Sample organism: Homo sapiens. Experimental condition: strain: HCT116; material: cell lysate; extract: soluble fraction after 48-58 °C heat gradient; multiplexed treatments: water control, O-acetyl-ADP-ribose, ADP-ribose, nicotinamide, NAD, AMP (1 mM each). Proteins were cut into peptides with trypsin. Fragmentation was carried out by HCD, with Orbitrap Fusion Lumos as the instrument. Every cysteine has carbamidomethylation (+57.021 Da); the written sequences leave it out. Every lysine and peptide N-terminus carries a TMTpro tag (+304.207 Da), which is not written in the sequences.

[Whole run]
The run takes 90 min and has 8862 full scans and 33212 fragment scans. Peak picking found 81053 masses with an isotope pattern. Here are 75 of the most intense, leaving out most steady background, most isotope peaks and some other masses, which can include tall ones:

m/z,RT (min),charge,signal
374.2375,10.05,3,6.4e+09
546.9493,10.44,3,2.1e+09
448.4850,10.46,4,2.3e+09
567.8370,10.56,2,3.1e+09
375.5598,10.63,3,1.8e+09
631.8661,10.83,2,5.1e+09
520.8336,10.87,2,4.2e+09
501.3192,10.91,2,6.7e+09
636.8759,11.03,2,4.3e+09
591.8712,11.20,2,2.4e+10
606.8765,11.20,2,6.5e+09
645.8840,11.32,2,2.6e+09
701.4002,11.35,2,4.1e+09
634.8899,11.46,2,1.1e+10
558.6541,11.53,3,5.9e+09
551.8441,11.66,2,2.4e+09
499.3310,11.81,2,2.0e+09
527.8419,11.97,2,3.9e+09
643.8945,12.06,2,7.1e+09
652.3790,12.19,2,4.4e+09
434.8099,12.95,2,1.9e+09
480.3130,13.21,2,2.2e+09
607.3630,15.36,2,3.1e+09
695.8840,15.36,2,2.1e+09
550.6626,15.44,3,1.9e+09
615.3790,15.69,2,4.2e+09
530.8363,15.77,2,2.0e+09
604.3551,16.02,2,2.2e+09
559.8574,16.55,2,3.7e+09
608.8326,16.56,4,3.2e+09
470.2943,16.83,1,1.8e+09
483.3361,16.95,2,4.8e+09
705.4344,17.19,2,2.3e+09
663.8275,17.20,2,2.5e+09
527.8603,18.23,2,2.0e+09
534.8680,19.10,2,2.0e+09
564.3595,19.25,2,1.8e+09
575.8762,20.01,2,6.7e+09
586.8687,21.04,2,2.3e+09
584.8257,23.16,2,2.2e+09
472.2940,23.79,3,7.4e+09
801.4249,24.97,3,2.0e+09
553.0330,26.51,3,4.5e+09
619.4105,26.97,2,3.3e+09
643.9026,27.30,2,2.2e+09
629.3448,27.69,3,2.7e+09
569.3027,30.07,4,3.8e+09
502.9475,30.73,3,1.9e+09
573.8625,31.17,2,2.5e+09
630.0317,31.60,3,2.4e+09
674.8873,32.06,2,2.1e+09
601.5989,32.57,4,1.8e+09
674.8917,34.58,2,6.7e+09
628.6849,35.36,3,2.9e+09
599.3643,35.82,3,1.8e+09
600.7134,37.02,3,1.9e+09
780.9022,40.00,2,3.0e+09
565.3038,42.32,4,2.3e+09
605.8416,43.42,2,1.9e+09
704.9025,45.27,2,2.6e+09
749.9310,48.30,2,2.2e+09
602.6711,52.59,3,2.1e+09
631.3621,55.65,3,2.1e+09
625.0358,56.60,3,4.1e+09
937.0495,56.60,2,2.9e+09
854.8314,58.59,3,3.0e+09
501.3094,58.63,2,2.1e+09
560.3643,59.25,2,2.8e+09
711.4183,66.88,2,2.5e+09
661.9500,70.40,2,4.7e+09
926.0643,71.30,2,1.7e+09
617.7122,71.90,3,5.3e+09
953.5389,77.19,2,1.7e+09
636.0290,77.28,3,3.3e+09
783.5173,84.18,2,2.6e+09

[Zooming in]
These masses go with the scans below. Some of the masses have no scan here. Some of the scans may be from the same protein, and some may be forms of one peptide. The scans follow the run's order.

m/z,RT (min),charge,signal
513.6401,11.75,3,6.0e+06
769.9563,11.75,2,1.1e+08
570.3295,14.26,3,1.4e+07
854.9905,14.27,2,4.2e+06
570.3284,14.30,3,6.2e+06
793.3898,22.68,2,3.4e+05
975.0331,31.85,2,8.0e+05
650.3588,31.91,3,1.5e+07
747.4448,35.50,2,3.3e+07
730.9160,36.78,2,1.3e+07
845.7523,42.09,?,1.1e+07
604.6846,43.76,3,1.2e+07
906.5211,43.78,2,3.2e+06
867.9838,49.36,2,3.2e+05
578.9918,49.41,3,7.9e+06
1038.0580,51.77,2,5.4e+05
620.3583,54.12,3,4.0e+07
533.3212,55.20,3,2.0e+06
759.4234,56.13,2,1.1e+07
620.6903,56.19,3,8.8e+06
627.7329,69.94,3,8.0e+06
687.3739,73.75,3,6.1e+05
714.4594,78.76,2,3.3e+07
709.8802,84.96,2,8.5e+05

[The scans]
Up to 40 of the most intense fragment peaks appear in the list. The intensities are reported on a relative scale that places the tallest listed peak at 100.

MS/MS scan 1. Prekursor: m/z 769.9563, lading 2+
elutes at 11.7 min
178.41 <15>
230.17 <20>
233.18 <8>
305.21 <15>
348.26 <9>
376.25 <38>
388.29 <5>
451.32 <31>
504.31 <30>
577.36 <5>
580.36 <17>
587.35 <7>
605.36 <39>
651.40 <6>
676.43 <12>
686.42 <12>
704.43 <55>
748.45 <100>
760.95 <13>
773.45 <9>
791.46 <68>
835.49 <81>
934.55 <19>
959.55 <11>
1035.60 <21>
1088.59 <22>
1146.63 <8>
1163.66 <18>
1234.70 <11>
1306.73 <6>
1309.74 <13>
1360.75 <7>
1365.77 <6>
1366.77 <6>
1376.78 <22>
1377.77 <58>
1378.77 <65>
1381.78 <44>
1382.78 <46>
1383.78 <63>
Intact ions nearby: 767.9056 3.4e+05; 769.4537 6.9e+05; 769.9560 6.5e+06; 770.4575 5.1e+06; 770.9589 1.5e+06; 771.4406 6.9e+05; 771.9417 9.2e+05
Ions assigned:
y1 +K	451.32
y2 +E	580.36
y3 +A	651.40
y4 +P	748.45
y5 +S	835.49
y6 +V	934.55
y7 +T	1035.60
y8 +Q	1163.66
b1 +A	376.25
b2 +Q	504.31
b3 +T	605.36
b4 +V	704.43
b5 +S	791.46
b7 +PA	959.55
b8 +E	1088.59
y8-NH3	1146.63
b3-H2O	587.35
b4-H2O	686.42
b5-H2O	773.45
a1	348.26
a3	577.36
a4	676.43
p-H2O^2	760.95
cleaved tag	305.21
Rank 1: AQTVSPAEK (0.99)
Protein: Fascin (FSCN1, Q16658)

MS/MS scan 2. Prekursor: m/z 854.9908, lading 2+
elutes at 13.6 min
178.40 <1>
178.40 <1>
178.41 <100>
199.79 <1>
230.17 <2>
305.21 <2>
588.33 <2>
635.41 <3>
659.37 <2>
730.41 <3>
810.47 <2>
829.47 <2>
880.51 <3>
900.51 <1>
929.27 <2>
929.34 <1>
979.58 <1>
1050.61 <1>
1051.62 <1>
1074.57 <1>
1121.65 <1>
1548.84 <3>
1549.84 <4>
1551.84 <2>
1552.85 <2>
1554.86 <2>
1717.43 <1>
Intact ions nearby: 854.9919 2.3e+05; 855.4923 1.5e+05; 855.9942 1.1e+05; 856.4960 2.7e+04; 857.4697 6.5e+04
Ions assigned:
y3 +PSK	635.41
y6 +ASS	880.51
y7 +V	979.58
y8 +A	1050.61
y9 +A	1121.65
b3 +PGE	588.33
b4 +A	659.37
b5 +A	730.41
b6 +V	829.47
b7 +A	900.51
b9 +SS	1074.57
cleaved tag	305.21
y8 isotope	1051.62
Rank 1: PGEAAVASSPSK (0.90)
Protein: Myristoylated alanine-rich C-kinase substrate (MARCKS, P29966)

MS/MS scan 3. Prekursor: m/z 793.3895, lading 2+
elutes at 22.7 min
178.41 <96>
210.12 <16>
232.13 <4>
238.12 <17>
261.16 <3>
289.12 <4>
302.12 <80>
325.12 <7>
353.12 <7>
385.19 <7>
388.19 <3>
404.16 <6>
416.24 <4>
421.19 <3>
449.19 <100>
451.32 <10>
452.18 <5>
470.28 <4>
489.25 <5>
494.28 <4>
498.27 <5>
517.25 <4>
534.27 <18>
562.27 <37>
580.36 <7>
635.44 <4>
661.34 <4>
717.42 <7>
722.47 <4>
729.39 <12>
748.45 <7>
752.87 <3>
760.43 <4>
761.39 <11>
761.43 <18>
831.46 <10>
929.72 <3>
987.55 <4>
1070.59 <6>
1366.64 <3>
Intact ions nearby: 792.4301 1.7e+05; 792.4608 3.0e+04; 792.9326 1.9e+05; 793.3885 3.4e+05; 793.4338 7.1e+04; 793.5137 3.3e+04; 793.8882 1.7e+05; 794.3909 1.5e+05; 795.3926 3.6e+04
Ions assigned: no ion series assigned
Rank 1: none found

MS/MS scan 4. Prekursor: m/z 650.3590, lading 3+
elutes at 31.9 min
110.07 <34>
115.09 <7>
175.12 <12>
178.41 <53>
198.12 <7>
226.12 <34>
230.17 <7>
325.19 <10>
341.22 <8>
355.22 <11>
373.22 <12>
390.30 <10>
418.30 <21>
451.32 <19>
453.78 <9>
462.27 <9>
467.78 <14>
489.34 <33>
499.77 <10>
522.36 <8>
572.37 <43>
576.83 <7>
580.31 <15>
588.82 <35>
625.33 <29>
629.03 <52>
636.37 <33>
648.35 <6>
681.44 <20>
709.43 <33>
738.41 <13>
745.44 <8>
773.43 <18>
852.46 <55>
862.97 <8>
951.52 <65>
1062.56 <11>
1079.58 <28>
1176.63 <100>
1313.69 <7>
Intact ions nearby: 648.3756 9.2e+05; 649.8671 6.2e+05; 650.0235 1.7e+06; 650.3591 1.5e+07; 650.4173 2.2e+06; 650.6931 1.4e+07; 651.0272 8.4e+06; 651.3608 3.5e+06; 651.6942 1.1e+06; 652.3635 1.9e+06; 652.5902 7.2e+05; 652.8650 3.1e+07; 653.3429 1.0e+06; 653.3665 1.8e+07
Ions assigned:
y1 +R	175.12
y4 +SVT	462.27
y5 +Y	625.33
y6 +I	738.41
y7 +N	852.46
y8 +V	951.52
y9 +Q	1079.58
y10 +P	1176.63
y10^2	588.82
y11 +H	1313.69
b1 +I	418.30
b2 +A	489.34
b3 +M(ox)	636.37
b4 +H	773.43
b6^2 +PQ	499.77
y9-NH3	1062.56
y10-NH3^2	580.31
y11-H2O^2	648.35
b3-CH4SO	572.37
b4-CH4SO	709.43
a1	390.30
a4	745.44
p-CH4SO^3	629.03
internal-PQ-CO	198.12
internal-PQ	226.12
internal-PQV	325.19
immonium H	110.07
Rank 1: IAM(ox)HPQVNIYSVTR (0.99)
Protein: Fascin (FSCN1, Q16658)

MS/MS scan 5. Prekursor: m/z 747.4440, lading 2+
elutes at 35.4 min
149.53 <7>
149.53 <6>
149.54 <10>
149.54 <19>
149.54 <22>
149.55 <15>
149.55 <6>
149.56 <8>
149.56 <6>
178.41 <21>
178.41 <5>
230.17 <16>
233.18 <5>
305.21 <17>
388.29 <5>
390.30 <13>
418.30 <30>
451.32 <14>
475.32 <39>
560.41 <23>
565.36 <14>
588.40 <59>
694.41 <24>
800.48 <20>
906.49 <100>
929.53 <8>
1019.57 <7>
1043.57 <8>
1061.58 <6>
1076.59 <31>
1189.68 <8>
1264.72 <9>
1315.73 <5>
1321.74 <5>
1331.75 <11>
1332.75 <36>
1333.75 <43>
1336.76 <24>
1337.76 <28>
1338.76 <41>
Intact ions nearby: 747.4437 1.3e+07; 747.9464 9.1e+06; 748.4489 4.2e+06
Ions assigned:
y1 +K	451.32
y2 +N	565.36
y3 +E	694.41
y5 +PD	906.49
y6 +L	1019.57
y7 +G	1076.59
b1 +L	418.30
b2 +G	475.32
b3 +L	588.40
b5 +PD	800.48
b6 +E	929.53
b7 +N	1043.57
a1	390.30
a3	560.41
cleaved tag	305.21
Rank 1: LGLPDENK (0.99)
Protein: Chloride channel CLIC-like protein 1 (CLCC1, Q96S66)

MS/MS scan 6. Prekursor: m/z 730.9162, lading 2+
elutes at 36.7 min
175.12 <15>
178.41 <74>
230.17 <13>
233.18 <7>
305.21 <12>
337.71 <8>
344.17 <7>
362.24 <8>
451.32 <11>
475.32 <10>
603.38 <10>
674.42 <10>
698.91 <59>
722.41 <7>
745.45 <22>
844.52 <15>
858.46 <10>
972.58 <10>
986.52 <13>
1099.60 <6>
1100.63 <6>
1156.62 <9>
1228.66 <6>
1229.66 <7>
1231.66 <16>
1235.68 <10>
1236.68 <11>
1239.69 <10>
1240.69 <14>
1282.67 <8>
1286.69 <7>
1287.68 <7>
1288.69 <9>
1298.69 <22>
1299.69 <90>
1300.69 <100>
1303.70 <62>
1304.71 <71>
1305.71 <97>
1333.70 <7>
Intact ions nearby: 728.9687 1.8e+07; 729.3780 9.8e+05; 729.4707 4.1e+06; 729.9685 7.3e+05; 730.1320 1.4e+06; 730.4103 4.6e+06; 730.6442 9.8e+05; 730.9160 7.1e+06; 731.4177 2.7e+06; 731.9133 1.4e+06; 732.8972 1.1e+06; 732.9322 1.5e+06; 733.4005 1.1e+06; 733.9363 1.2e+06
Ions assigned:
y1 +R	175.12
y7	858.46
y8 +Q	986.52
y9 +L	1099.60
b1 +G	362.24
b2 +L	475.32
b3 +Q	603.38
b4 +A	674.42
b5 +A	745.45
b6 +V	844.52
b7 +Q	972.58
b8 +Q	1100.63
y2-NH3	344.17
p-NH3^2	722.41
cleaved tag	305.21
Rank 1: GLQAAVQQWR (0.99)
Protein: Nucleoside diphosphate-linked moiety X motif 6 (NUDT6, P53370)

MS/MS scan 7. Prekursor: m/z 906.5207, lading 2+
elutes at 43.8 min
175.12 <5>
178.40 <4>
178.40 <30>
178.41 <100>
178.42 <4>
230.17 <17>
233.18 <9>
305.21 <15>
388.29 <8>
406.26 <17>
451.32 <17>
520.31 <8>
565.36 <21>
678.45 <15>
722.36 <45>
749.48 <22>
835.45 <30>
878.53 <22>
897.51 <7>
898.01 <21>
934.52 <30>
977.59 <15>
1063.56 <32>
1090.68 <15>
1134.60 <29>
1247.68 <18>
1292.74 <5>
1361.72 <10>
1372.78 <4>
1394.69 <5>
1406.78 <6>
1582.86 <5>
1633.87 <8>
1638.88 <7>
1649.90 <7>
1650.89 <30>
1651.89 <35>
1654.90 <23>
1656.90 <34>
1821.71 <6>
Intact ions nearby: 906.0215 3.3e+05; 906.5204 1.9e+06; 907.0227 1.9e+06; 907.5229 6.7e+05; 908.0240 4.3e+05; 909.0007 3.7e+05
Ions assigned:
y1 +K	451.32
y2 +N	565.36
y3 +L	678.45
y4 +A	749.48
y5 +E	878.53
y6 +V	977.59
y7 +I	1090.68
y9 +SD	1292.74
y10 +N	1406.78
b1 +T	406.26
b2 +N	520.31
b4 +SD	722.36
b5 +I	835.45
b6 +V	934.52
b7 +E	1063.56
b8 +A	1134.60
b9 +L	1247.68
b10 +N	1361.72
p-H2O^2	897.51
p-NH3^2	898.01
cleaved tag	305.21
Rank 1: TNSDIVEALNK (0.99)
Protein: Myocyte-specific enhancer factor 2A (MEF2A, Q02078)

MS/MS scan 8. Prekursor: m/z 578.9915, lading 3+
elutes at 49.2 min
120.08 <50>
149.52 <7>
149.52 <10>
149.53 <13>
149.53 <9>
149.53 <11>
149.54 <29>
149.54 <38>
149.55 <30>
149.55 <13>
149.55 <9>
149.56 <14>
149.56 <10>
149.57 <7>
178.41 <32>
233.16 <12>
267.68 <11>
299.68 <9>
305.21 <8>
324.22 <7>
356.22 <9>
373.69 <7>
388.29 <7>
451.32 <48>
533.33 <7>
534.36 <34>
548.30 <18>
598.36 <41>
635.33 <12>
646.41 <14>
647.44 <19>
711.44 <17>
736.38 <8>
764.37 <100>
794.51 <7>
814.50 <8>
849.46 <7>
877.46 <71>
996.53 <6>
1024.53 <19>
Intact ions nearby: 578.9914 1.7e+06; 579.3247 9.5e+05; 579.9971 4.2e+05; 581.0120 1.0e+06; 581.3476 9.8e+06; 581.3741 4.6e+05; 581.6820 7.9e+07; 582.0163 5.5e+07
Ions assigned:
y1 +K	451.32
y2 +M(ox)	598.36
y2^2	299.68
y3 +L	711.44
y3^2	356.22
b3 +AGD	548.30
b4 +S	635.33
b5 +E	764.37
b6 +L	877.46
b7 +F	1024.53
y2-CH4SO	534.36
y2-CH4SO^2	267.68
y3-CH4SO	647.44
y3-CH4SO^2	324.22
y4-CH4SO	794.51
a5	736.38
a6	849.46
a7	996.53
immonium F	120.08
cleaved tag	305.21
Rank 1: AGDSELFLM(ox)K (0.99)
Protein: Fascin (FSCN1, Q16658)

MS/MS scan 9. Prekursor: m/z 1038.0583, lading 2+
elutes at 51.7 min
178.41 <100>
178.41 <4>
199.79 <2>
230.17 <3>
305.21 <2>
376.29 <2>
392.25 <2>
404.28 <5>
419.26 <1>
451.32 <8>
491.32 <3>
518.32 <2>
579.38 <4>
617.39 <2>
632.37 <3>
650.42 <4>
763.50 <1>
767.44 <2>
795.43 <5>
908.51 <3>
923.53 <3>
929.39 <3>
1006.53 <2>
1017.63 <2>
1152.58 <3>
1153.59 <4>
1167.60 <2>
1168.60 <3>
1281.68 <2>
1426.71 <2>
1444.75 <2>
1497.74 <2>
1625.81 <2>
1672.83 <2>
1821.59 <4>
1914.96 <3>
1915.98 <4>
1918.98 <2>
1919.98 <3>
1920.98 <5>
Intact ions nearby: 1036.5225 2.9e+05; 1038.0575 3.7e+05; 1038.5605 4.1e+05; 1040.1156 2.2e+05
Ions assigned:
y1 +K	451.32
y2 +Q	579.38
y3 +A	650.42
y4 +I	763.50
y5 +C	923.53
y7 +ED	1167.60
b1 +V	404.28
b2 +N	518.32
b3 +N	632.37
b4 +Y	795.43
b5 +I	908.51
b7 +ED	1152.58
y9-NH3	1426.71
a1	376.29
a4	767.44
cleaved tag	305.21
y7 isotope	1168.60
Rank 1: VNNYIEDCIAQK (0.99)
Protein: Vacuolar protein sorting-associated protein 33A (VPS33A, Q96AX1)

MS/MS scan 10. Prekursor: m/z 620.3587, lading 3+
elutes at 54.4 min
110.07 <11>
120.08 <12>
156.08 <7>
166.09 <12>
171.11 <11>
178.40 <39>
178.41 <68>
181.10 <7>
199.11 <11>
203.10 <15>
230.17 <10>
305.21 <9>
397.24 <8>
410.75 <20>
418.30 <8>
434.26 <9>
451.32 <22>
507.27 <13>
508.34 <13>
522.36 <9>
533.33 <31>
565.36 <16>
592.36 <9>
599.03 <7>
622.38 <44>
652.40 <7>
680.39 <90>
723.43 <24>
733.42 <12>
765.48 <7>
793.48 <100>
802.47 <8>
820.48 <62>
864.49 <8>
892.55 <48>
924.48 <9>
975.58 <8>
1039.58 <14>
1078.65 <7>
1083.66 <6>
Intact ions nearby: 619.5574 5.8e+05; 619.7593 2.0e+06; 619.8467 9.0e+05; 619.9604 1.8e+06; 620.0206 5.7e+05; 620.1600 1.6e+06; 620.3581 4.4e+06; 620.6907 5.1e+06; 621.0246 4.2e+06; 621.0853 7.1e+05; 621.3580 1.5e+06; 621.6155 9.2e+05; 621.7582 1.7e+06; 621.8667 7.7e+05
Ions assigned:
y1 +K	451.32
y2 +G	508.34
y3 +G	565.36
y4 +G	622.38
y5 +T	723.43
y6 +P	820.48
y6^2	410.75
b1 +E	434.26
b2 +V	533.33
b3 +F	680.39
b4 +L	793.48
b5 +V	892.55
b6 +M(ox)	1039.58
y6-H2O	802.47
b6-CH4SO	975.58
a3	652.40
a4	765.48
p-CH4SO^3	599.03
internal-PT-CO	171.11
internal-PT-H2O	181.10
internal-PT	199.11
immonium F	120.08
cleaved tag	305.21
Rank 1: EVFLVM(ox)PTGGGK (0.99)
Protein: ATP-dependent DNA helicase Q1 (RECQL, P46063)

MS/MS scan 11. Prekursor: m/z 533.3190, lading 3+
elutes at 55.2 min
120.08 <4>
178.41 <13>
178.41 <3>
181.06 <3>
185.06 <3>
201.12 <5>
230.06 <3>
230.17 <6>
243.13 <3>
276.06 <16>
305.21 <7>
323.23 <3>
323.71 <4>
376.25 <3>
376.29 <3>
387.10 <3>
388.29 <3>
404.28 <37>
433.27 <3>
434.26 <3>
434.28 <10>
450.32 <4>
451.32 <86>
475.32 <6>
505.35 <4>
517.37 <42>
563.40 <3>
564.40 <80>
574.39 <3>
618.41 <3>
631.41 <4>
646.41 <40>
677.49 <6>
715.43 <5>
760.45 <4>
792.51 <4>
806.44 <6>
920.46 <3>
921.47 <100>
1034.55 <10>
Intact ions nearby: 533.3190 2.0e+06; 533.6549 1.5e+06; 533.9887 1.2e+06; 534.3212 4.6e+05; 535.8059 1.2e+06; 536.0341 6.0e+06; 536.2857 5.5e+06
Ions assigned:
y1 +K	451.32
y2 +I	564.40
y3 +I	677.49
y4 +D	792.51
b1 +V	404.28
b2 +L	517.37
b3 +E	646.41
b4 +C	806.44
b5 +D	921.47
b6 +I	1034.55
a1	376.29
a3	618.41
internal-LE	243.13
internal-CD	276.06
cleaved tag	305.21
Rank 1: VLECDIIK (0.95)
Protein: RNA-binding protein 4B (RBM4B, Q9BQ04) (or a close relative)

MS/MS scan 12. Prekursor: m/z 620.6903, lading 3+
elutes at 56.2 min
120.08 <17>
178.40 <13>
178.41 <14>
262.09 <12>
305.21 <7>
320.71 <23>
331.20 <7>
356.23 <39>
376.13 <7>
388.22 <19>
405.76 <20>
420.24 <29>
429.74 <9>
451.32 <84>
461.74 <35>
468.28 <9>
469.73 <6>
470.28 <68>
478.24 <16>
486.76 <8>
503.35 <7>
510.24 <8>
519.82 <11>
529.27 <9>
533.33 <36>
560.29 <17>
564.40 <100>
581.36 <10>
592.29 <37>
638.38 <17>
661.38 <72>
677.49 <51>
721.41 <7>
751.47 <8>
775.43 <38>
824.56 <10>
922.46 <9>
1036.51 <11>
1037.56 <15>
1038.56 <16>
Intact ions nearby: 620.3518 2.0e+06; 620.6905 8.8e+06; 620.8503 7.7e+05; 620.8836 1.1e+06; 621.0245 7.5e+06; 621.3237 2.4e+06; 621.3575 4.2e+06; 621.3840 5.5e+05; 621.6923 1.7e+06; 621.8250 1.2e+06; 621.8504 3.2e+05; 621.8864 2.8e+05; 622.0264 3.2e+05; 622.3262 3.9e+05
Ions assigned:
y1 +K	451.32
y2 +L	564.40
y3 +L	677.49
y4 +F	824.56
b1 +D	420.24
b2 +I	533.33
b3 +Q	661.38
b4 +N	775.43
b5 +M(ox)	922.46
b6 +N	1036.51
internal-NM(ox)	262.09
internal-NM(ox)N	376.13
immonium F	120.08
cleaved tag	305.21
Rank 1: DIQNM(ox)NFLLK (0.99)
Protein: Kinectin (KTN1, Q86UP2)

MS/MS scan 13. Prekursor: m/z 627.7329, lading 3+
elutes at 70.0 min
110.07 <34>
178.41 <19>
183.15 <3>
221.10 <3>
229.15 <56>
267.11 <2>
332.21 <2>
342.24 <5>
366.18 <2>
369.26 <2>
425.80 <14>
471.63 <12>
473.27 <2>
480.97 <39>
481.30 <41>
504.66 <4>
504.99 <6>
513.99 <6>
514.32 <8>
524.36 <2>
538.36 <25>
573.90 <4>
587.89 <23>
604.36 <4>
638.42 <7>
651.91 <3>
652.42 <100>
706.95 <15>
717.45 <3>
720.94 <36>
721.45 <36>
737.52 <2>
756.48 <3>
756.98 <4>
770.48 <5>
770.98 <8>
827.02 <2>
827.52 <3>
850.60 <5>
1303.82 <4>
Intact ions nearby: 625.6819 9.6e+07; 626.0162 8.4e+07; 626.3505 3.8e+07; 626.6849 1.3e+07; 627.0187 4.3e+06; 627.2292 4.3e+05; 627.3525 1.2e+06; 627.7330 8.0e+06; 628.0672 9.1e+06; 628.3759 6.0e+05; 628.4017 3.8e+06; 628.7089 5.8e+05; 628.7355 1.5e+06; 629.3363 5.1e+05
Ions assigned:
y2 +PL	229.15
y3 +L	342.24
b1 +K	737.52
b1^2	369.26
b2 +L	850.60
b2^2	425.80
b4^2 +PQ	538.36
b5^2 +V	587.89
b6 +E	1303.82
b6^2	652.42
b7^2 +H	720.94
b8^2 +V	770.48
b9^2 +L	827.02
internal-EH	267.11
internal-VEH	366.18
immonium H	110.07
b7^2 isotope	721.45
b8^2 isotope	770.98
b9^2 isotope	827.52
Rank 1: KLPQVEHVLPL (0.99)
Protein: Exosome RNA helicase MTR4 (MTREX, P42285)

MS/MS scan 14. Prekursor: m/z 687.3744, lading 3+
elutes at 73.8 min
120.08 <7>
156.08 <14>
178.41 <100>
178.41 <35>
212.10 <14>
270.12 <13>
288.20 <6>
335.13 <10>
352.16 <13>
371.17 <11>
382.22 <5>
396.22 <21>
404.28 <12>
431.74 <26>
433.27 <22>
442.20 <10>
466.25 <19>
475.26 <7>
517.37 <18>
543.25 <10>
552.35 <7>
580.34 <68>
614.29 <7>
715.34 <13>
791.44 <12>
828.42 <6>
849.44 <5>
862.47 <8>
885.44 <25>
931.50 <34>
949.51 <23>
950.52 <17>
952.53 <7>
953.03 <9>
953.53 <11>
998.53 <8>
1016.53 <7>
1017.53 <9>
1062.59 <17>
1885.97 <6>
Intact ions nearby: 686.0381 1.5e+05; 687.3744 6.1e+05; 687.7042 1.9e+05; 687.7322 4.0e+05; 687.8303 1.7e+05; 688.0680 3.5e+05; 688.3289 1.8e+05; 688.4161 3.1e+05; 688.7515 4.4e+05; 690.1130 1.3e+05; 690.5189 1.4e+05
Ions assigned:
y1 +H	156.08
y2 +N	270.12
y3 +T	371.17
y4 +A	442.20
y5 +T	543.25
y6 +A	614.29
y7 +T	715.34
y8 +L	828.42
y9 +G	885.44
y10 +I	998.53
b1 +Q	433.27
b2 +F	580.34
b4 +PN	791.44
b5 +A	862.47
b6 +S	949.51
b7 +L	1062.59
b6-H2O	931.50
a2	552.35
internal-PN	212.10
immonium F	120.08
Rank 1: QFPNASLIGLTATATNH (0.99)
Protein: ATP-dependent DNA helicase Q1 (RECQL, P46063)

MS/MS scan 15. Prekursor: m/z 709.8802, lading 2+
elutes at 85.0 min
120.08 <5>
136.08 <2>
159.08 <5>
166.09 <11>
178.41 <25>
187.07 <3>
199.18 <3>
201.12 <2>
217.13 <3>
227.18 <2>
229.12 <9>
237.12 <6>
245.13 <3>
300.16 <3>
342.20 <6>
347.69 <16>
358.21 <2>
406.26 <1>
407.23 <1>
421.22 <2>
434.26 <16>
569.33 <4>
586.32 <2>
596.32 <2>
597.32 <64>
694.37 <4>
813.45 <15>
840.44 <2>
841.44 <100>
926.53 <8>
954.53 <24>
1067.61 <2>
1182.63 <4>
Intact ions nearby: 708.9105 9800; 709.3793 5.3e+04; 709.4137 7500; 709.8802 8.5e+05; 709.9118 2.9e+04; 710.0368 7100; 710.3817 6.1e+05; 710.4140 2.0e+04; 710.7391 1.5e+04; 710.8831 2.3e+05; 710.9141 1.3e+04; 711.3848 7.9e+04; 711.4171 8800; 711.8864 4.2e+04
Ions assigned:
y1 +F	166.09
y2 +A	237.12
b1 +E	434.26
b2 +Y	597.32
b3 +P	694.37
b4 +F	841.44
b5 +I	954.53
b6 +L	1067.61
b7 +D	1182.63
a1	406.26
a2	569.33
a4	813.45
a5	926.53
internal-DA-CO	159.08
internal-DA	187.07
internal-IL-CO	199.18
internal-LD-CO	201.12
internal-PF-CO	217.13
internal-IL	227.18
internal-LD	229.12
internal-PF	245.13
internal-LDA	300.16
internal-ILD	342.20
internal-PFI	358.21
internal-PFILD	586.32
immonium F	120.08
immonium Y	136.08
Rank 1: EYPFILDAF (0.99)
Protein: Exosome RNA helicase MTR4 (MTREX, P42285)

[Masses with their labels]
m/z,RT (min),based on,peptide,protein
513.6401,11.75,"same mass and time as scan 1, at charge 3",AQTVSPAEK,FSCN1
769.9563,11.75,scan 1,AQTVSPAEK,FSCN1
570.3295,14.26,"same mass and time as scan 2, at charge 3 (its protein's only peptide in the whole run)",PGEAAVASSPSK,MARCKS (rests on one peptide)
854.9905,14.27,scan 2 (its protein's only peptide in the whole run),PGEAAVASSPSK,MARCKS (rests on one peptide)
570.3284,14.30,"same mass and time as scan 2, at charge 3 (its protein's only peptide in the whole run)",PGEAAVASSPSK,MARCKS (rests on one peptide)
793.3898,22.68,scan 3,unknown,-
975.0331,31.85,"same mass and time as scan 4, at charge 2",IAM(ox)HPQVNIYSVTR,FSCN1
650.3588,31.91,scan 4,IAM(ox)HPQVNIYSVTR,FSCN1
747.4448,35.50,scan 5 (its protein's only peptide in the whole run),LGLPDENK,CLCC1 (rests on one peptide)
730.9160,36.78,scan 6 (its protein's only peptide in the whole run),GLQAAVQQWR,NUDT6 (rests on one peptide)
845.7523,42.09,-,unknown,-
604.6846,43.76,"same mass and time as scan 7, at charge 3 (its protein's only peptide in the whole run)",TNSDIVEALNK,MEF2A (rests on one peptide)
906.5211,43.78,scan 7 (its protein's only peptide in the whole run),TNSDIVEALNK,MEF2A (rests on one peptide)
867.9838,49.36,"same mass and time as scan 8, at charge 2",AGDSELFLM(ox)K,FSCN1
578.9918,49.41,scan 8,AGDSELFLM(ox)K,FSCN1
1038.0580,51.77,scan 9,VNNYIEDCIAQK,VPS33A
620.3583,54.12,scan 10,EVFLVM(ox)PTGGGK,RECQL
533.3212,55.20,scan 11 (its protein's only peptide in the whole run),VLECDIIK,RBM4B (or a close relative) (rests on one peptide)
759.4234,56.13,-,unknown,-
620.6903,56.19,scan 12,DIQNM(ox)NFLLK,KTN1
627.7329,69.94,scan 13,KLPQVEHVLPL,MTREX
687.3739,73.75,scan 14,QFPNASLIGLTATATNH,RECQL
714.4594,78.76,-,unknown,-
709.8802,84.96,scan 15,EYPFILDAF,MTREX

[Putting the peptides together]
- Scans 1, 4 and 8: 3 peptides of Fascin (FSCN1, Q16658). These scans cover residues 123-131, 136-149 and 370-379 of its 493 residues.
- Scans 10 and 14: 2 peptides of ATP-dependent DNA helicase Q1 (RECQL, P46063). These scans cover residues 108-119 and 244-260 of its 649 residues.
- Scans 13 and 15: 2 peptides of Exosome RNA helicase MTR4 (MTREX, P42285). These scans cover residues 135-143 and 437-447 of its 1042 residues.